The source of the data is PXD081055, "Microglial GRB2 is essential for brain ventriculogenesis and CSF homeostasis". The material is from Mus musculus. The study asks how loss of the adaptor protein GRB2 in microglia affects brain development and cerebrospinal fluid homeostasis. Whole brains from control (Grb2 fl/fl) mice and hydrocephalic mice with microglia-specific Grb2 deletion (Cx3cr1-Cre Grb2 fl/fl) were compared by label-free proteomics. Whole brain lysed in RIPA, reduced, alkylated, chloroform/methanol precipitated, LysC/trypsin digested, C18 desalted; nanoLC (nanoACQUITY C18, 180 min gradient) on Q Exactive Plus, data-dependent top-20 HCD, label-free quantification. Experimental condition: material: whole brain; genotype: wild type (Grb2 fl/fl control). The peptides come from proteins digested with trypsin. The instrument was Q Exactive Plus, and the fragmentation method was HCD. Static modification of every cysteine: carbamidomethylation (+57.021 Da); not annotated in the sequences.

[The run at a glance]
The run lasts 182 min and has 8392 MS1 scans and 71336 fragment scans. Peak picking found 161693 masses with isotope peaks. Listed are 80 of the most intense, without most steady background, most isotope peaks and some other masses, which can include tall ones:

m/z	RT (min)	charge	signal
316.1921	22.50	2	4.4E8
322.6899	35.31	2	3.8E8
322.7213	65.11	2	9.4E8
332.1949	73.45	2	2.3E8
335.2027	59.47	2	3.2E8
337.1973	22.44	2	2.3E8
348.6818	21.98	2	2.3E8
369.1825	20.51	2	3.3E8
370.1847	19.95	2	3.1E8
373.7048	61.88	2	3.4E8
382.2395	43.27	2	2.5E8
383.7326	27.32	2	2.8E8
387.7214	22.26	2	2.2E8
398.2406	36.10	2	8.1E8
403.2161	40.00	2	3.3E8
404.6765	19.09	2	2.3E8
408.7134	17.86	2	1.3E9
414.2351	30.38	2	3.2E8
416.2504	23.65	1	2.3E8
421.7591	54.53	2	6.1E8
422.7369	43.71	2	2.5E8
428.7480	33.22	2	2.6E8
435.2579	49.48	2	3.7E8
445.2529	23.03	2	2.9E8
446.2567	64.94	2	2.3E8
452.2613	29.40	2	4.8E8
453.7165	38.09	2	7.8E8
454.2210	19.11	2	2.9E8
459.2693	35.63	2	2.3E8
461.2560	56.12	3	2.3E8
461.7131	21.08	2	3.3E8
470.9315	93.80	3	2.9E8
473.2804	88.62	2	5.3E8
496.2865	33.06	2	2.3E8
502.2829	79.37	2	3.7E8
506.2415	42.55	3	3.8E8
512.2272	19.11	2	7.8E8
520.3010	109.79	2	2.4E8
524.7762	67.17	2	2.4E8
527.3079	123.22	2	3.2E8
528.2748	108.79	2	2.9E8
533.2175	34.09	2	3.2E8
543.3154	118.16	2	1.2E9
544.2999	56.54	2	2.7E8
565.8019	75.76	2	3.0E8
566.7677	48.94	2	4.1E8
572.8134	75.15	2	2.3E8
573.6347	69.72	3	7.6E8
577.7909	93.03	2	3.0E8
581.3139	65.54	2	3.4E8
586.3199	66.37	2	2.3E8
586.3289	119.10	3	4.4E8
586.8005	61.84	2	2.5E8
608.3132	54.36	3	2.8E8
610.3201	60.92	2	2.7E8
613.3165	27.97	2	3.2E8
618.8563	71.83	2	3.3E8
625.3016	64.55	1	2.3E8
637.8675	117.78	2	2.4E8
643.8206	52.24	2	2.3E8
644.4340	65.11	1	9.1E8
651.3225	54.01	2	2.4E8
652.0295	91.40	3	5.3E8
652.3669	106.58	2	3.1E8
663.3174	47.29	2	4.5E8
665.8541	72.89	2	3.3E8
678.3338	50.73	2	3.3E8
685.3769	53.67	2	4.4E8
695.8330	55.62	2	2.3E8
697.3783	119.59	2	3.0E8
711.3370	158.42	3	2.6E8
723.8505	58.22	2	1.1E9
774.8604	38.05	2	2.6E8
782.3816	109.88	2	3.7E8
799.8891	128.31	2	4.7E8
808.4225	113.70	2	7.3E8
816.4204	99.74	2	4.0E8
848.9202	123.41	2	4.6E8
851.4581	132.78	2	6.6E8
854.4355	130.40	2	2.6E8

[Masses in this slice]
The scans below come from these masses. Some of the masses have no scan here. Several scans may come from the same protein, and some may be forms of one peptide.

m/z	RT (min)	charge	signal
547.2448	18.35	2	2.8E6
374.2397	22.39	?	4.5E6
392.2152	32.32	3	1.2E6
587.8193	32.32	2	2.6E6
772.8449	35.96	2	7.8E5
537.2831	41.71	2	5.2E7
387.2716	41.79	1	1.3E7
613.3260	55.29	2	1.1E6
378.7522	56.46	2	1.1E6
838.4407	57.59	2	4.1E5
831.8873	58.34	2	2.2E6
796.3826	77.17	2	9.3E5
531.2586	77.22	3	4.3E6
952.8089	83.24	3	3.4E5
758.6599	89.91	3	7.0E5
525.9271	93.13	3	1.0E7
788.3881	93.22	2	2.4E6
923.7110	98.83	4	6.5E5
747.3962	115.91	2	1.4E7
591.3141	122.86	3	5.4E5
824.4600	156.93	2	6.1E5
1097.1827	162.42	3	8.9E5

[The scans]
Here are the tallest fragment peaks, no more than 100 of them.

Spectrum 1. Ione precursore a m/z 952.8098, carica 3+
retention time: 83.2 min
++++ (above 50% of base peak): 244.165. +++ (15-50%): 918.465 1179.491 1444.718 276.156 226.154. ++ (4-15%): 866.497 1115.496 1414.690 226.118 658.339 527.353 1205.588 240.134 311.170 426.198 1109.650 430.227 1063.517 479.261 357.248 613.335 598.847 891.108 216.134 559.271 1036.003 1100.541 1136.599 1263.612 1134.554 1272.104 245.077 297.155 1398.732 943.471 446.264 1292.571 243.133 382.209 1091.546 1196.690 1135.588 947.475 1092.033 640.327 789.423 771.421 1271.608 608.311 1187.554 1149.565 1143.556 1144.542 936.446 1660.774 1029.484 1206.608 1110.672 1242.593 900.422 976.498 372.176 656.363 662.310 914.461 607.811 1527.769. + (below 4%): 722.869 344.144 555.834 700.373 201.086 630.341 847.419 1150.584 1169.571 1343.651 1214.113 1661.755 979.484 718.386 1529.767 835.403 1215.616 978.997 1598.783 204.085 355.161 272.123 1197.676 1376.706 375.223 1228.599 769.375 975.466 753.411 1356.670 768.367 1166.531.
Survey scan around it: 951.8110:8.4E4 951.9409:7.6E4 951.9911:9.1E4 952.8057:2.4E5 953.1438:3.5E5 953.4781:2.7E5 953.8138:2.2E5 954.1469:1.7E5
Annotated peaks: 244.165 y2 +PK, 357.248 y3 +L, 527.353 y5 +GL, 771.421 y7 +ED, 1109.650 y10 +PLK, 1196.690 y11 +S, 598.847 y11²⁺, 656.363 y12²⁺ +D, 1398.732 y13 +S, 1527.769 y14 +E, 914.461 y18²⁺, 978.997 y19²⁺ +E, 1036.003 y20²⁺ +N, 1149.565 y22²⁺ +VQ, 1214.113 y23²⁺ +E, 1271.608 y24²⁺ +D, 430.227 b4, 559.271 b5 +E, 658.339 b6 +V, 1029.484 b9 +QNE, 1187.554 b11 +GT, 226.154 y2-H2O, 753.411 y7-H2O, 1091.546 y21-NH3²⁺, 1205.588 y23-NH3²⁺, 640.327 b6-H2O, 769.375 b7-NH3, 630.341 a6, 272.123 int(AAE), 344.144 int(DEV), 1272.104 y24²⁺ iso1
Leading candidate: VSKDEVQNEGTAAESDSPLKEDGLLPK (firm, 99%)
Source protein: Cell cycle and apoptosis regulator protein 2 (Ccar2, Q8VDP4)

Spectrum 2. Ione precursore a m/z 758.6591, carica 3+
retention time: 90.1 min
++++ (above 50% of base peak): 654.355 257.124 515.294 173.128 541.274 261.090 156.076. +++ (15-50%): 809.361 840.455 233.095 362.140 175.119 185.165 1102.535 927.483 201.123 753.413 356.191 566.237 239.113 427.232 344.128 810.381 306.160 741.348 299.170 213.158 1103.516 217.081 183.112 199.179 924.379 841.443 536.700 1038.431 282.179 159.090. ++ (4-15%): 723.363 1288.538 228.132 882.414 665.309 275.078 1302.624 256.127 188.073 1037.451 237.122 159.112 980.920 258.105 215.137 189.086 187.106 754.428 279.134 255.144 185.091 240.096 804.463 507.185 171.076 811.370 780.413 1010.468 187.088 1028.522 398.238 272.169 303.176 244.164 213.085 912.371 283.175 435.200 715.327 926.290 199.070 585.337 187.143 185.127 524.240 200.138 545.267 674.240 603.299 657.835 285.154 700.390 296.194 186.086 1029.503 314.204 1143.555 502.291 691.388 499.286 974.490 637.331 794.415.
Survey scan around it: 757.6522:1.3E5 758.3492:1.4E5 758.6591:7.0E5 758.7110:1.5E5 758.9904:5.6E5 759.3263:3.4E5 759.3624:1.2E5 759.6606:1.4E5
Annotated peaks: 156.076 y1 +H, 257.124 y2 +T, 356.191 y3 +V, 427.232 y4 +A, 541.274 y5 +N, 654.355 y6 +I, 753.413 y7 +V, 840.455 y8 +S, 927.483 y9 +S, 1028.522 y10 +T, 1143.555 y11 +D, 261.090 b2 +ME, 362.140 b3 +T, 239.113 y2-H2O, 524.240 y5-NH3, 637.331 y6-NH3, 344.128 b3-H2O, 507.185 b4-H2O, 926.290 b8-NH3, 233.095 a2, 285.154 int(NAV), 299.170 int(INA), 398.238 int(VINA)
Leading candidate: METYCNSGSTDTSSVINAVTH (firm, 99%)
Source protein: D-beta-hydroxybutyrate dehydrogenase, mitochondrial (Bdh1, Q80XN0)

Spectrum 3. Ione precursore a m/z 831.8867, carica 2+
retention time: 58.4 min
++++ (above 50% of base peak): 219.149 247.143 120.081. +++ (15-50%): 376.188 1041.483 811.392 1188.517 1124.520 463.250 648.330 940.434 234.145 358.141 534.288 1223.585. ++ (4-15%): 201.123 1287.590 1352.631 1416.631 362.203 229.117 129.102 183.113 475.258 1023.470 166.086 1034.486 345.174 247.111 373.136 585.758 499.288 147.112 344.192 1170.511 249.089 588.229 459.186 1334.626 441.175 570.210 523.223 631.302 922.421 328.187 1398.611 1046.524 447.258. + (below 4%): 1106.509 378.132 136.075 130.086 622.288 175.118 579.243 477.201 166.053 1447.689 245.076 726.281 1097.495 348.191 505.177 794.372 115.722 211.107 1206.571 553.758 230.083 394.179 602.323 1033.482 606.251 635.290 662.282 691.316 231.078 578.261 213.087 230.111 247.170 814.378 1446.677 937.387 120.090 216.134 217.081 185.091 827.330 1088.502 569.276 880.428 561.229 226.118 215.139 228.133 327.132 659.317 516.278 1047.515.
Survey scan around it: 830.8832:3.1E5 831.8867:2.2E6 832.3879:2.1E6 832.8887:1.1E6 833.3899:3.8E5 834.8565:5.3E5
Annotated peaks: 147.112 y1 +K, 234.145 y2 +S, 362.203 y3 +Q, 463.250 y4 +T, 534.288 y5 +A, 648.330 y6 +N, 811.392 y7 +Y, 940.434 y8 +E, 1041.483 y9 +T, 1188.517 y10 +M(+15.99), 1287.590 y11 +V, 1416.631 y12 +E, 247.143 b2 +FV, 376.188 b3 +E, 475.258 b4 +V, 622.288 b5 +M(+15.99), 129.102 y1-H2O, 130.086 y1-NH3, 216.134 y2-H2O, 344.192 y3-H2O, 345.174 y3-NH3, 516.278 y5-H2O, 631.302 y6-NH3, 794.372 y7-NH3, 922.421 y8-H2O, 1023.470 y9-H2O, 1124.520 y10-CH4SO, 1170.511 y10-H2O, 585.758 y10-H2O²⁺, 1223.585 y11-CH4SO, 635.290 y11-H2O²⁺, 1352.631 y12-CH4SO, 1398.611 y12-H2O, 219.149 a2, 348.191 a3, 447.258 a4, 201.123 int(VE-CO), 211.107 int(VE-H2O), 229.117 int(VE), 230.111 int(TQ), 231.078 int(M(+15.99)T-H2O), 247.111 int(VM(+15.99)), 249.089 int(M(+15.99)T), 328.187 int(VEV), 378.132 int(M(+15.99)TE), 477.201 int(EVM(+15.99)T), 120.081 immonium F, 136.075 immonium Y
Leading candidate: FVEVM(+15.99)TEYNATQSK (firm, 99%)
Source protein: Syntaxin-1B (Stx1b, P61264)

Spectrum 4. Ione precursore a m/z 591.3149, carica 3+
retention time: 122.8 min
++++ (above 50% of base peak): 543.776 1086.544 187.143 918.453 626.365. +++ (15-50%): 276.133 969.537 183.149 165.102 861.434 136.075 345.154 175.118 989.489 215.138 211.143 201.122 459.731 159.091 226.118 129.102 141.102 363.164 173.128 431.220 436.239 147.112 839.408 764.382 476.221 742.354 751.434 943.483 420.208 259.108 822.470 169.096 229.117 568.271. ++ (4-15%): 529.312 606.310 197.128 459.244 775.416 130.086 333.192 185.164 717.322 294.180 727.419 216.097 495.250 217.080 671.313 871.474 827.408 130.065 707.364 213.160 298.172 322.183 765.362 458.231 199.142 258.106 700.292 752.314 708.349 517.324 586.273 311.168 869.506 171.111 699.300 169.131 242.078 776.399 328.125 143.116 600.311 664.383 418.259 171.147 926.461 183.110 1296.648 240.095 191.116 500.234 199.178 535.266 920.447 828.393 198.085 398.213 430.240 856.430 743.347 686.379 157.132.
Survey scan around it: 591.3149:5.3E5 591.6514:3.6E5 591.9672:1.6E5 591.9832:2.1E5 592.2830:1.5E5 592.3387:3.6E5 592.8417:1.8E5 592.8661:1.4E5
Annotated peaks: 175.118 y1 +R, 322.183 y2 +F, 459.244 y3 +H, 606.310 y4 +F, 707.364 y5 +T, 764.382 y6 +G, 861.434 y7 +P, 431.220 y7²⁺, 918.453 y8 +G, 459.731 y8²⁺, 989.489 y9 +A, 495.250 y9²⁺, 1086.544 y10 +P, 543.776 y10²⁺, 600.311 y11²⁺ +L, 276.133 b2 +FQ, 363.164 b3 +S, 686.379 b6 +LPL, 535.266 y10-NH3²⁺, 259.108 b2-NH3, 345.154 b3-H2O, 1296.648 b13-NH3, 226.118 int(PAG)
Leading candidate: FQSLPLPAGPGTFHFR (firm, 99%)
Source protein: Seizure protein 6 (Sez6, Q7TSK2)

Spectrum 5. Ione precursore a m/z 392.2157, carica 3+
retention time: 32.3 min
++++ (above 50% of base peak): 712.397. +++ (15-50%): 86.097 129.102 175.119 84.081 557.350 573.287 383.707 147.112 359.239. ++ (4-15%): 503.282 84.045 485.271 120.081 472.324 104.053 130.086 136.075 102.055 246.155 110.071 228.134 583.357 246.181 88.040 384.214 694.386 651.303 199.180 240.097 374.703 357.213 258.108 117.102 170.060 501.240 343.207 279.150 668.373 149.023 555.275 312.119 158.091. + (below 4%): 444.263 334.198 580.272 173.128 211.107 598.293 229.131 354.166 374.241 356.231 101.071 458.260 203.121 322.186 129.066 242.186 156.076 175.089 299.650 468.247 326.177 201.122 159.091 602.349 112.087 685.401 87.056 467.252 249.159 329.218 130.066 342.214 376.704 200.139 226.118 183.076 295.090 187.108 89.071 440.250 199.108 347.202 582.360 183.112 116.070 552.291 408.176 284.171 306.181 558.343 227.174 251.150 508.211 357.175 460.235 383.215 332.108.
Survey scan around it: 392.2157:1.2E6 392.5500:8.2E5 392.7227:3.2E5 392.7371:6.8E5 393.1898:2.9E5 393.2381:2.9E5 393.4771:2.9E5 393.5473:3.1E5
Annotated peaks: 147.112 y1 +K, 246.181 y2 +V, 374.241 y3 +Q, 503.282 y4 +E, 602.349 y5 +V, 242.186 b2 +KL, 329.218 b3 +S, 458.260 b4 +E, 573.287 b5 +D, 129.102 y1-H2O, 130.086 y1-NH3, 356.231 y3-H2O, 357.213 y3-NH3, 485.271 y4-H2O, 440.250 b4-H2O, 555.275 b5-H2O, 84.045 immonium E-H2O, 84.081 immonium K-NH3, 86.097 immonium L/I, 88.040 immonium D, 101.071 immonium Q, 102.055 immonium E
Leading candidate: KLSEDVEQVK (firm, 99%)
Source protein: Syntaxin-1B (Stx1b, P61264)

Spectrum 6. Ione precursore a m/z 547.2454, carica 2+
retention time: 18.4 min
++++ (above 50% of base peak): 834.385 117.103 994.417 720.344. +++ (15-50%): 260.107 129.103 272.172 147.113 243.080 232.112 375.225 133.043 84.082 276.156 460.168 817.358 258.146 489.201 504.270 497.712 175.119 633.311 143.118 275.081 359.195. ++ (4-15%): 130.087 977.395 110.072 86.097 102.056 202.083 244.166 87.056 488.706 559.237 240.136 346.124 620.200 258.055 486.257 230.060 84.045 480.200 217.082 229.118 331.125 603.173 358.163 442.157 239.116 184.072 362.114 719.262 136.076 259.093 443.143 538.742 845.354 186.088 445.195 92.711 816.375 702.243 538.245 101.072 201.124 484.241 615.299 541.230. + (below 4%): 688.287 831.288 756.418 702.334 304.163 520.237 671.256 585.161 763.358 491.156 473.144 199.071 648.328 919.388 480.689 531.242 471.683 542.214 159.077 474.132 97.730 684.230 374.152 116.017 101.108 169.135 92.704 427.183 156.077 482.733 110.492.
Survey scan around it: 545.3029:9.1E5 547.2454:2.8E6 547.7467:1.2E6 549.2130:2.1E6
Annotated peaks: 147.113 y1 +K, 276.156 y2 +E, 375.225 y3 +V, 504.270 y4 +E, 633.311 y5 +E, 720.344 y6 +S, 834.385 y7 +N, 994.417 y8 +C, 497.712 y8²⁺, 260.107 b2 +VC, 374.152 b3 +N, 719.262 b6 +SEE, 129.103 y1-H2O, 130.087 y1-NH3, 258.146 y2-H2O, 486.257 y4-H2O, 615.299 y5-H2O, 702.334 y6-H2O, 816.375 y7-H2O, 817.358 y7-NH3, 977.395 y8-NH3, 488.706 y8-H2O²⁺, 489.201 y8-NH3²⁺, 702.243 b6-NH3, 232.112 a2, 538.245 precursor-H2O²⁺, 184.072 int(NS-H2O), 199.071 int(SE-H2O), 201.124 int(EV-CO), 202.083 int(NS), 217.082 int(SE), 229.118 int(EV), 259.093 int(EE), 275.081 int(CN), 331.125 int(NSE), 346.124 int(SEE), 358.163 int(EEV), 362.114 int(CNS), 445.195 int(SEEV), 460.168 int(NSEE), 491.156 int(CNSE), 84.045 immonium E-H2O, 84.082 immonium K-NH3, 87.056 immonium N, 101.108 immonium K, 102.056 immonium E, 133.043 immonium C(cam), 538.742 precursor-H2O²⁺ iso1
Leading candidate: VCNSEEVEK (firm, 99%)
Source protein: D-beta-hydroxybutyrate dehydrogenase, mitochondrial (Bdh1, Q80XN0)

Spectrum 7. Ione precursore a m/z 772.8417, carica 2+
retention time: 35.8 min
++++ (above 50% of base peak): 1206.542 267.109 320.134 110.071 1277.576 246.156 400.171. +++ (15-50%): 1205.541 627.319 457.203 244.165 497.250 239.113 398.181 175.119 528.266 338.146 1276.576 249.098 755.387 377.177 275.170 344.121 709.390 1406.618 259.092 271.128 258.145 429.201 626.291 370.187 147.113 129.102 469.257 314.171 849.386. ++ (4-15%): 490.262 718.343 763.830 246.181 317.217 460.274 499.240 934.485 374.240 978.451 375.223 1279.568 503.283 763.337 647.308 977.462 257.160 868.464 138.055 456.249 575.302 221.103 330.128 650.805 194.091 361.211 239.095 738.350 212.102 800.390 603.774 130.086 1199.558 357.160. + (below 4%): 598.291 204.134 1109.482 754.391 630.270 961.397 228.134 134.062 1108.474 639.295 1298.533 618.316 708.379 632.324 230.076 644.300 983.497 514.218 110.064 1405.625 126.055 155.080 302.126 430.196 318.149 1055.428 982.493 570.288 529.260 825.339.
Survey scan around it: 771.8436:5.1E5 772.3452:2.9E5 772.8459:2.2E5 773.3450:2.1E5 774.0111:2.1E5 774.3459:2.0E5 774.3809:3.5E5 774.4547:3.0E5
Annotated peaks: 175.119 y1 +R, 377.177 y3 +SD, 490.262 y4 +I, 627.319 y5 +H, 868.464 y7 +LQ, 1199.558 y10 +GCN, 650.805 y11²⁺ +T, 1055.428 b9, 738.350 y6-NH3, 763.830 precursor-H2O²⁺, 110.071 immonium H
Leading candidate: EDTGCNLQHISDR (good, 90%)
Source protein: Cyclin-Y (Ccny, Q8BGU5)

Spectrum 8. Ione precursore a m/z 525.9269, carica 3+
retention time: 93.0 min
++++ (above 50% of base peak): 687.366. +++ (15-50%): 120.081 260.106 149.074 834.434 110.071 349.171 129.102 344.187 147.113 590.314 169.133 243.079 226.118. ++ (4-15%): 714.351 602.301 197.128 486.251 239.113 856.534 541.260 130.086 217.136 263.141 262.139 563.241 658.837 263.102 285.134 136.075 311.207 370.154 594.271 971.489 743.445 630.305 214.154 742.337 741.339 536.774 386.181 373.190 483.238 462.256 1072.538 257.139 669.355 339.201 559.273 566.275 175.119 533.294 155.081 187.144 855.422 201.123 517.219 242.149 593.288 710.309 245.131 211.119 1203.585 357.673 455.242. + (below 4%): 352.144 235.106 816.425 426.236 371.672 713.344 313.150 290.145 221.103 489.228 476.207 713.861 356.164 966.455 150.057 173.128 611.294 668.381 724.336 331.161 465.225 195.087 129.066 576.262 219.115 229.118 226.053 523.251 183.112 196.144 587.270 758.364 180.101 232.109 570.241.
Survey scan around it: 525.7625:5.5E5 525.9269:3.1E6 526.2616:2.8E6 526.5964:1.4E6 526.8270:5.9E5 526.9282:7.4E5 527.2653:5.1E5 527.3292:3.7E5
Annotated peaks: 147.113 y1 +K, 262.139 y2 +D, 349.171 y3 +S, 462.256 y4 +I, 533.294 y5 +A, 590.314 y6 +G, 687.366 y7 +P, 344.187 y7²⁺, 834.434 y8 +F, 971.489 y9 +H, 486.251 y9²⁺, 1072.538 y10 +T, 536.774 y10²⁺, 1203.585 y11 +M, 658.837 y12²⁺ +I, 260.106 b2 +MQ, 373.190 b3 +I, 742.337 b6 +MTH, 371.672 b6²⁺, 129.102 y1-H2O, 130.086 y1-NH3, 331.161 y3-H2O, 669.355 y7-H2O, 816.425 y8-H2O, 593.288 y11-H2O²⁺, 713.861 y13-H2O²⁺, 714.351 y13-NH3²⁺, 243.079 b2-NH3, 356.164 b3-NH3, 587.270 b5-H2O, 232.109 a2, 129.066 int(GA), 155.081 int(PG), 173.128 int(IS-CO), 183.112 int(IS-H2O), 201.123 int(IS), 211.119 int(TH-CO), 214.154 int(QI-CO), 217.136 int(IM-CO), 221.103 int(TH-H2O), 226.118 int(PGA), 239.113 int(TH), 242.149 int(QI), 245.131 int(IM), 257.139 int(HF-CO), 285.134 int(HF), 339.201 int(PGAI), 352.144 int(MTH-H2O), 370.154 int(MTH), 386.181 int(THF), 426.236 int(PGAIS), 483.238 int(IMTH), 517.219 int(MTHF), 541.260 int(PGAISD), 110.071 immonium H, 120.081 immonium F
Leading candidate: MQIMTHFPGAISDK (firm, 99%)
Source protein: D-beta-hydroxybutyrate dehydrogenase, mitochondrial (Bdh1, Q80XN0)

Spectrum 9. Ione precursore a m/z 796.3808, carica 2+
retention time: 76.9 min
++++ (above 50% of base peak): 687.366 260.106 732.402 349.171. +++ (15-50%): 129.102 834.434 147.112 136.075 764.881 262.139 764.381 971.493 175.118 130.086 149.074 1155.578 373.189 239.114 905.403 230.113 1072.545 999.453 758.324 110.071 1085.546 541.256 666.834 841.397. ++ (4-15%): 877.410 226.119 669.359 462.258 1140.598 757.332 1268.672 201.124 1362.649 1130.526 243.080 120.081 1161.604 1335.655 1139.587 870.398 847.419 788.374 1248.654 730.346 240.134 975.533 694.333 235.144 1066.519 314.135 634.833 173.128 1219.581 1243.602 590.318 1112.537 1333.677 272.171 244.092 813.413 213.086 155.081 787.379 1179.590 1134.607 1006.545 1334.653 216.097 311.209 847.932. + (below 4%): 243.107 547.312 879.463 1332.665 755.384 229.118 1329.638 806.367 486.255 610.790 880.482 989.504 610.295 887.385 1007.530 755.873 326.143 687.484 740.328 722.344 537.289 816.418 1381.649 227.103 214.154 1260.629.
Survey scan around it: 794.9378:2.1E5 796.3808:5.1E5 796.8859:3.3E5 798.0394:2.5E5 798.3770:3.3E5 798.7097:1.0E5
Relative to scan 8, the neutral mass is about 15.99 Da heavier. Shared peaks include scan 8's y3, y4, y6, y7, y8, y9, y9²⁺ and y10. Moved by the same mass, divided by the ion's charge: scan 8's b6 to 758.324, y11 to 1219.581, y12²⁺ to 666.834.
Annotated peaks: 147.112 y1 +K, 262.139 y2 +D, 349.171 y3 +S, 462.258 y4 +I, 590.318 y6 +GA, 687.366 y7 +P, 834.434 y8 +F, 971.493 y9 +H, 486.255 y9²⁺, 1072.545 y10 +T, 1219.581 y11 +M(+15.99), 610.295 y11²⁺, 1332.665 y12 +I, 666.834 y12²⁺, 260.106 b2 +MQ, 373.189 b3 +I, 758.324 b6 +M(+15.99)TH, 905.403 b7 +F, 1130.526 b10 +PGA, 1243.602 b11 +I, 129.102 y1-H2O, 130.086 y1-NH3, 669.359 y7-H2O, 816.418 y8-H2O, 1155.578 y11-CH4SO, 1268.672 y12-CH4SO, 634.833 y12-CH4SO²⁺, 722.344 y13-NH3²⁺, 243.080 b2-NH3, 694.333 b6-CH4SO, 740.328 b6-H2O, 841.397 b7-CH4SO, 887.385 b7-H2O, 1066.519 b10-CH4SO, 877.410 a7, 764.381 precursor-CH4SO²⁺, 787.379 precursor-H2O²⁺, 155.081 int(PG), 173.128 int(IS-CO), 201.124 int(IS), 226.119 int(PGA), 239.114 int(TH), 110.071 immonium H, 120.081 immonium F, 764.881 precursor-CH4SO²⁺ iso1, 1333.677 y12 iso1
Leading candidate: MQIM(+15.99)THFPGAISDK (firm, 99%)
Source protein: D-beta-hydroxybutyrate dehydrogenase, mitochondrial (Bdh1, Q80XN0)

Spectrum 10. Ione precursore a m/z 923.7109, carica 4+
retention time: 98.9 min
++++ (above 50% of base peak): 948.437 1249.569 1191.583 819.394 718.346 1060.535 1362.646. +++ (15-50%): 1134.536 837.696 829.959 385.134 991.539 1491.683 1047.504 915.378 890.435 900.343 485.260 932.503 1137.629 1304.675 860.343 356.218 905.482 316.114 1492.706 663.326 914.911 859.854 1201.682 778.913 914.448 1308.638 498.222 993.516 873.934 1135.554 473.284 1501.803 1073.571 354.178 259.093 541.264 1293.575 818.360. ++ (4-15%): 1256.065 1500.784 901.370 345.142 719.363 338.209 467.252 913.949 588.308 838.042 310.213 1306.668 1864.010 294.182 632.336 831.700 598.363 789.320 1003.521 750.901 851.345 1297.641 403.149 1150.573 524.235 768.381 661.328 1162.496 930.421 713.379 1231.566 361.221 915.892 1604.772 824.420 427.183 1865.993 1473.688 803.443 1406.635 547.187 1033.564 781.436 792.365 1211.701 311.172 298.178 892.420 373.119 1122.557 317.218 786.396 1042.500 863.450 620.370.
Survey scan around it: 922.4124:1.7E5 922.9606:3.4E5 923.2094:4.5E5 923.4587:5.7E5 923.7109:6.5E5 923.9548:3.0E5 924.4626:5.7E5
Annotated peaks: 317.218 y3 +VAK, 991.539 y10, 1201.682 y12 +PI, 1864.010 y19, 932.503 y19²⁺, 1137.629 y23²⁺, 905.482 y27³⁺, 316.114 b3 +DEA, 403.149 b4 +S, 385.134 b4-H2O, 498.222 b5-H2O
Leading candidate: DEASLPDCSSPQQPITVPGHSVGQPISTGSQTLVAK selected as M+3 (tentative, 60%); alternatively anything else (tentative, 40%)
Source protein: Myocardin-related transcription factor B (Mrtfb, P59759), if the peptide is right

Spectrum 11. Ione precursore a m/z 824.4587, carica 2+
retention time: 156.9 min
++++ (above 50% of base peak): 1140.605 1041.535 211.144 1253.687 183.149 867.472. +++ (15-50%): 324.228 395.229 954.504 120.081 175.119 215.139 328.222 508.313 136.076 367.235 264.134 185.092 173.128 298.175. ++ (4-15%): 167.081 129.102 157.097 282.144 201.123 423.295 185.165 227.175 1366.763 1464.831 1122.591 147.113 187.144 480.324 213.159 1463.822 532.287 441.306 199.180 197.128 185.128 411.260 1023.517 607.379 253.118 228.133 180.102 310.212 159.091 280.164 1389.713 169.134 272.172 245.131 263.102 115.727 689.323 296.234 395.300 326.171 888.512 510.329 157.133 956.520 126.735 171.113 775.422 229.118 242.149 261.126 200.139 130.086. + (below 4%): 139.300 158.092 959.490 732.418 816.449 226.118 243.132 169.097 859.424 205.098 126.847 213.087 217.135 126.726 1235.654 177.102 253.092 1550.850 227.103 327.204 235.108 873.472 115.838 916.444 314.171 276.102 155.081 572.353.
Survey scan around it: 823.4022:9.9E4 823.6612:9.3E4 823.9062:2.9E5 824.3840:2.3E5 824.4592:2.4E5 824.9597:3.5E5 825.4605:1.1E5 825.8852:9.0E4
Annotated peaks: 175.119 y1 +R, 867.472 y7, 954.504 y8 +S, 1041.535 y9 +S, 1140.605 y10 +V, 1253.687 y11 +I, 1366.763 y12 +I, 1463.822 y13 +P, 732.418 y13²⁺, 1550.850 y14 +S, 185.092 b2 +PS, 282.144 b3 +P, 395.229 b4 +I, 508.313 b5 +I, 607.379 b6 +V, 158.092 y1-NH3, 1023.517 y9-H2O, 1122.591 y10-H2O, 167.081 b2-H2O, 264.134 b3-H2O, 157.097 a2, 367.235 a4, 173.128 int(LS-CO), 183.149 int(PI-CO), 185.165 int(IV-CO), 199.180 int(II-CO), 201.123 int(LS), 211.144 int(PI), 213.159 int(IV), 227.175 int(II), 280.164 int(SPI-H2O), 298.175 int(SPI), 324.228 int(PII), 411.260 int(SPII), 423.295 int(PIIV), 510.329 int(PIIVS), 120.081 immonium F, 1464.831 y13 iso1
Leading candidate: PSPIIVSSPLSTFFR (firm, 99%)
Source protein: Teneurin-3 (Tenm3, Q9WTS6)

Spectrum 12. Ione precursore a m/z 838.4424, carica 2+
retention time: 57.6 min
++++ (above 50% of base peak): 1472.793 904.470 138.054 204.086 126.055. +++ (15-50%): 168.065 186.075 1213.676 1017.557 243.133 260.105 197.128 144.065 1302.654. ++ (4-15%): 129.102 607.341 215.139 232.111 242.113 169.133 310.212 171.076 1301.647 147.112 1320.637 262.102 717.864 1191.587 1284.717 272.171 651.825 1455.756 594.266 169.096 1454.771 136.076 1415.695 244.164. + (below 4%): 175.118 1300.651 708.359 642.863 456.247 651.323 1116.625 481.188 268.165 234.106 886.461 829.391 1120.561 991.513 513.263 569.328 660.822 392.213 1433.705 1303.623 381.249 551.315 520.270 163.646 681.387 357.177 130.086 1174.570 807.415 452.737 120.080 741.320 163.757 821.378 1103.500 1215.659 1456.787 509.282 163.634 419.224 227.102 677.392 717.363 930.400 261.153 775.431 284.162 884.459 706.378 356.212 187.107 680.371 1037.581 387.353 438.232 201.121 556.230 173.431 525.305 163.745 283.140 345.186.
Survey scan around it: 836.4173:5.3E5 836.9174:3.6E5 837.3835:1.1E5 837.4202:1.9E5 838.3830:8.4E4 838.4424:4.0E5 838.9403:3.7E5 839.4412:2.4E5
Annotated peaks: 147.112 y1 +K, 392.213 y4 +SSA, 706.378 y7 +NTV, 807.415 y8 +T, 904.470 y9 +P, 452.737 y9²⁺, 1017.557 y10 +L, 509.282 y10²⁺, 1116.625 y11 +V, 1213.676 y12 +P, 607.341 y12²⁺, 1284.717 y13 +A, 642.863 y13²⁺, 357.177 b4, 456.247 b5 +V, 569.328 b6 +L, 129.102 y1-H2O, 130.086 y1-NH3, 201.121 y2-NH3, 886.461 y9-H2O, 171.076 b2-H2O, 242.113 b3-H2O, 438.232 b5-H2O, 551.315 b6-H2O, 138.054 HexNAc fragment oxonium, 144.065 HexNAc fragment oxonium, 168.065 HexNAc-2H2O oxonium, 186.075 HexNAc-H2O oxonium, 204.086 HexNAc oxonium, 1472.793 Y0, 169.096 int(AP), 169.133 int(PV-CO), 187.107 int(VS), 197.128 int(PV), 268.165 int(APV), 310.212 int(PVL), 381.249 int(APVL), 513.263 int(PTNTV)
Leading candidate: STAPVLPTNTVSSAK plus O-linked sugar of composition HexNAc1 (+203.079 Da), site not determined (good, 90%)
Source protein: Myocardin-related transcription factor B (Mrtfb, P59759)

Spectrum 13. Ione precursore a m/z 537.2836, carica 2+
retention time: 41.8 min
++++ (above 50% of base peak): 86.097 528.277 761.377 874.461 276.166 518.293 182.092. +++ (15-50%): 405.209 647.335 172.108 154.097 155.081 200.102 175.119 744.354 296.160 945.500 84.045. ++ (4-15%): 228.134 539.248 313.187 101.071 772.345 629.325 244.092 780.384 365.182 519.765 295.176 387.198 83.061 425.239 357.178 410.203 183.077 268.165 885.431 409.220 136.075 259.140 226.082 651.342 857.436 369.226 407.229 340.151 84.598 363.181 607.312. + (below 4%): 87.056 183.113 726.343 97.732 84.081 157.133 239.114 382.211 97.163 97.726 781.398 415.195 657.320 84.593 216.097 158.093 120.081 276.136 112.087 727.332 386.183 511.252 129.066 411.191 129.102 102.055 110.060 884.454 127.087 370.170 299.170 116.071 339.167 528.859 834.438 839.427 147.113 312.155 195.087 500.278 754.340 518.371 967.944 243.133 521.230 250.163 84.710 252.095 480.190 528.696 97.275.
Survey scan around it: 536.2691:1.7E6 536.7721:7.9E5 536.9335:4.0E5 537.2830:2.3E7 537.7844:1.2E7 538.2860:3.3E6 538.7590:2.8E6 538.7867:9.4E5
Annotated peaks: 175.119 y1 +R, 276.166 y2 +T, 405.209 y3 +E, 518.293 y4 +I, 647.335 y5 +E, 761.377 y6 +N, 874.461 y7 +L, 945.500 y8 +A, 200.102 b2 +QA, 313.187 b3 +L, 158.093 y1-NH3, 259.140 y2-NH3, 387.198 y3-H2O, 500.278 y4-H2O, 629.325 y5-H2O, 744.354 y6-NH3, 857.436 y7-NH3, 182.092 b2-H2O, 183.077 b2-NH3, 295.176 b3-H2O, 296.160 b3-NH3, 409.220 b4-H2O, 410.203 b4-NH3, 539.248 b5-NH3, 651.342 b6-H2O, 780.384 b7-H2O, 101.071 a1, 172.108 a2, 528.277 precursor-H2O²⁺, 216.097 int(NE-CO), 226.082 int(NE-H2O), 228.134 int(LN), 243.133 int(EI), 244.092 int(NE), 299.170 int(ALN), 339.167 int(LNE-H2O), 357.178 int(LNE), 84.045 immonium E-H2O, 86.097 immonium L/I, 87.056 immonium N, 102.055 immonium E, 112.087 immonium R-NH3
Leading candidate: QALNEIETR (firm, 99%)
Source protein: Syntaxin-1B (Stx1b, P61264)

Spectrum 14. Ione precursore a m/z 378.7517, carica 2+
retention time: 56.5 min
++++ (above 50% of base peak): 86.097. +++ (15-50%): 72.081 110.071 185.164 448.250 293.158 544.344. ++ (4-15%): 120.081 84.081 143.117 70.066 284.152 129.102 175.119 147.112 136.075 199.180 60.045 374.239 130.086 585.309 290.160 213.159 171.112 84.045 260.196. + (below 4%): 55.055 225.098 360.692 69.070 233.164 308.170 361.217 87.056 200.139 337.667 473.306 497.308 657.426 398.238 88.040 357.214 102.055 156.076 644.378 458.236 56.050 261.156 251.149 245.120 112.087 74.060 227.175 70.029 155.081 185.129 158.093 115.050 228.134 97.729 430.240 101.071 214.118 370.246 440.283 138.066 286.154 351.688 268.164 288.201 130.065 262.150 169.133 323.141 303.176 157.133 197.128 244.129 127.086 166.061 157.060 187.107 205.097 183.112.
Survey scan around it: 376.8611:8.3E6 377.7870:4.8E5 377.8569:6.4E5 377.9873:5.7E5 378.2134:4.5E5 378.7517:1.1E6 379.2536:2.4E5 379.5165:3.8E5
Annotated peaks: 147.112 y1 +K, 260.196 y2 +L, 374.239 y3 +N, 473.306 y4 +V, 544.344 y5 +A, 657.426 y6 +I, 213.159 b2 +VI, 497.308 b5 +AVN, 129.102 y1-H2O, 130.086 y1-NH3, 357.214 y3-NH3, 185.164 a2, 143.117 int(AV-CO), 157.133 int(IA-CO), 171.112 int(AV), 185.129 int(IA), 200.139 int(NL-CO), 214.118 int(VN), 228.134 int(NL), 398.238 int(IAVN), 72.081 immonium V, 84.081 immonium K-NH3, 86.097 immonium L/I, 87.056 immonium N
Leading candidate: VIAVNLK (firm, 99%)
Source protein: (3R)-3-hydroxyacyl-CoA dehydrogenase (Hsd17b8, P50171)

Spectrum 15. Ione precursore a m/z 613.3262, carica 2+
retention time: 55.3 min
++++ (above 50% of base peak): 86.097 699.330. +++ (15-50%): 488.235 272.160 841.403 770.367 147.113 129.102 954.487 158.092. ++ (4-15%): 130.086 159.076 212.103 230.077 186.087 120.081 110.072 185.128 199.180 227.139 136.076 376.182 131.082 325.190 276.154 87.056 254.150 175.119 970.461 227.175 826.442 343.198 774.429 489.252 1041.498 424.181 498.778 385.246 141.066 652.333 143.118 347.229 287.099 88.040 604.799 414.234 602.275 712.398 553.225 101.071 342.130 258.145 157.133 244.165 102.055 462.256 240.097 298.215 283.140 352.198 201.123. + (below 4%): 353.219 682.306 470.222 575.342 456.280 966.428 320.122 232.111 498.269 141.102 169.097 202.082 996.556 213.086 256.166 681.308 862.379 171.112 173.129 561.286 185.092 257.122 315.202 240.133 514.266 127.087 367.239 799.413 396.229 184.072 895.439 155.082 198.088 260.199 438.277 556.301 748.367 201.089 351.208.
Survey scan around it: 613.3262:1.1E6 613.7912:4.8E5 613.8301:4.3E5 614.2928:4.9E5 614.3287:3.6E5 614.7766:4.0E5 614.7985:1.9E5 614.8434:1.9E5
Annotated peaks: 147.113 y1 +K, 276.154 y2 +E, 488.235 y4 +PD, 602.275 y5 +N, 699.330 y6 +P, 770.367 y7 +A, 841.403 y8 +A, 954.487 y9 +L, 159.076 b2 +SA, 272.160 b3 +I, 385.246 b4 +L, 456.280 b5 +A, 129.102 y1-H2O, 130.086 y1-NH3, 258.145 y2-H2O, 470.222 y4-H2O, 682.306 y6-NH3, 141.066 b2-H2O, 254.150 b3-H2O, 131.082 a2, 244.165 a3, 141.102 int(AP-CO), 157.133 int(AI-CO), 169.097 int(AP), 185.092 int(PD-CO), 185.128 int(AI), 199.180 int(IL-CO), 212.103 int(PN), 213.086 int(PD), 227.175 int(IL), 240.133 int(AAP), 256.166 int(LAA), 283.140 int(APN), 342.130 int(PDE), 353.219 int(LAAP), 424.181 int(PNPD), 553.225 int(PNPDE), 86.097 immonium L/I, 87.056 immonium N, 88.040 immonium D, 102.055 immonium E
Leading candidate: SAILAAPNPDEK (firm, 99%)
Source protein: Syntaxin-1B (Stx1b, P61264)

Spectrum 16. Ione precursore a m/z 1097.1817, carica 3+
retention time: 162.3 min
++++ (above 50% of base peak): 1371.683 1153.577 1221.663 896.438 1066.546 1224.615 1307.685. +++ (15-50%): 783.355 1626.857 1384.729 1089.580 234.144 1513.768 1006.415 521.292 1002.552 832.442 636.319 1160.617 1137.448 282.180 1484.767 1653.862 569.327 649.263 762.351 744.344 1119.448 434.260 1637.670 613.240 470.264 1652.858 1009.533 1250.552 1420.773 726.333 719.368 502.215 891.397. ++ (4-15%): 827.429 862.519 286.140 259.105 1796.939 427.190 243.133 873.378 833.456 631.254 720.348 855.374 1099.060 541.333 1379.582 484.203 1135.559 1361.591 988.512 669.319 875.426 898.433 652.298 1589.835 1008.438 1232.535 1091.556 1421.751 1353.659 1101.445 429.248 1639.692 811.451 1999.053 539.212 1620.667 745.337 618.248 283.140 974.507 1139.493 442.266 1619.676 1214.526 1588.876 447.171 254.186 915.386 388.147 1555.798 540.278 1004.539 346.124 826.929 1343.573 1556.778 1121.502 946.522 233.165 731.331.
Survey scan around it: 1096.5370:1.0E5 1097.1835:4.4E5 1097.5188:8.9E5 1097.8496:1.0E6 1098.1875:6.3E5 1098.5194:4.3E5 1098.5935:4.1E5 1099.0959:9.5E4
Annotated peaks: 234.144 y2 +SK, 434.260 y4 +SI, 521.292 y5 +S, 636.319 y6 +D, 783.355 y7 +M(+15.99), 896.438 y8 +I, 1009.533 y9 +I, 1066.546 y10 +G, 1153.577 y11 +S, 1224.615 y12 +A, 1371.683 y13 +F, 1484.767 y14 +I, 1555.798 y15 +A, 1652.858 y16 +P, 826.929 y16²⁺, 649.263 b6, 762.351 b7 +L, 891.397 b8 +E, 1006.415 b9 +D, 1137.448 b10 +M, 1250.552 b11 +L, 1379.582 b12 +E, 1637.670 b15 +SGN, 832.442 y8-CH4SO, 1002.552 y10-CH4SO, 1089.580 y11-CH4SO, 1135.559 y11-H2O, 1160.617 y12-CH4SO, 1307.685 y13-CH4SO, 1353.659 y13-H2O, 1420.773 y14-CH4SO, 286.140 b3-H2O, 502.215 b5-H2O, 631.254 b6-H2O, 744.344 b7-H2O, 873.378 b8-H2O, 1119.448 b10-H2O, 1232.535 b11-H2O, 1361.591 b12-H2O, 1619.676 b15-H2O, 1620.667 b15-NH3, 243.133 int(EL), 259.105 int(SGN), 282.180 int(PAI), 283.140 int(NPA), 346.124 int(SEE), 388.147 int(ESGN), 429.248 int(PAIF), 447.171 int(TSEE), 827.429 y16²⁺ iso1, 1653.862 y16 iso1
Leading candidate: TTTSEELEDMLESGNPAIFASGIIM(+15.99)DSSISK (firm, 99%)
Source protein: Syntaxin-1A (Stx1a, O35526)
Likely also present: VPTTGIIEYPFDLQSVIFR, charge 2, m/z 1098.09; its peaks: 569.327 b6, 811.451 b8, 862.519 y7, 1221.663 y10, 1384.729 y11, 1513.768 y12, 1626.857 y13, 1999.053 y17

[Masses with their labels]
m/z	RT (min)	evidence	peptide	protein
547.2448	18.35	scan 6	VCNSEEVEK	Bdh1
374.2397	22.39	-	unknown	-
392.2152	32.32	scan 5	KLSEDVEQVK	Stx1b
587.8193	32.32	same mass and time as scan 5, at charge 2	KLSEDVEQVK	Stx1b
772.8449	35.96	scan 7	EDTGCNLQHISDR	Ccny
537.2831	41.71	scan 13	QALNEIETR	Stx1b
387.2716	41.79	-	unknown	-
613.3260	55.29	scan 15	SAILAAPNPDEK	Stx1b
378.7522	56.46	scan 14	VIAVNLK	Hsd17b8
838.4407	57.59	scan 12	STAPVLPTNTVSSAK and O-linked sugar of composition HexNAc1 (+203.079 Da), position not fixed by the fragments	Mrtfb
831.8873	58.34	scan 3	FVEVM(+15.99)TEYNATQSK	Stx1b
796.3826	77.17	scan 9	MQIM(+15.99)THFPGAISDK	Bdh1
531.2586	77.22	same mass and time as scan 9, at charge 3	MQIM(+15.99)THFPGAISDK	Bdh1
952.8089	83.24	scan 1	VSKDEVQNEGTAAESDSPLKEDGLLPK	Ccar2
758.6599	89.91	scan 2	METYCNSGSTDTSSVINAVTH	Bdh1
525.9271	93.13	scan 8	MQIMTHFPGAISDK	Bdh1
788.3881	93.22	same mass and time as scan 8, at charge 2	MQIMTHFPGAISDK	Bdh1
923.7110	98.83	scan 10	DEASLPDCSSPQQPITVPGHSVGQPISTGSQTLVAK selected as M+3 (uncertain)	Mrtfb, if the peptide is right
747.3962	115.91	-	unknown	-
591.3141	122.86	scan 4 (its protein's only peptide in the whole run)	FQSLPLPAGPGTFHFR	Sez6 (rests on one peptide)
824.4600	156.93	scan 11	PSPIIVSSPLSTFFR	Tenm3
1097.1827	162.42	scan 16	TTTSEELEDMLESGNPAIFASGIIM(+15.99)DSSISK	Stx1a

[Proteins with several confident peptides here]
- Scans 2, 6, 8 and 9: 3 peptides of D-beta-hydroxybutyrate dehydrogenase, mitochondrial (Bdh1, Q80XN0). These scans cover residues 114-122, 284-304 and 326-339 of its 343 residues.
- Scans 3, 5, 13 and 15: 4 peptides of Syntaxin-1B (Stx1b, P61264). These scans cover residues 45-54, 58-69, 126-139 and 189-197 of its 288 residues.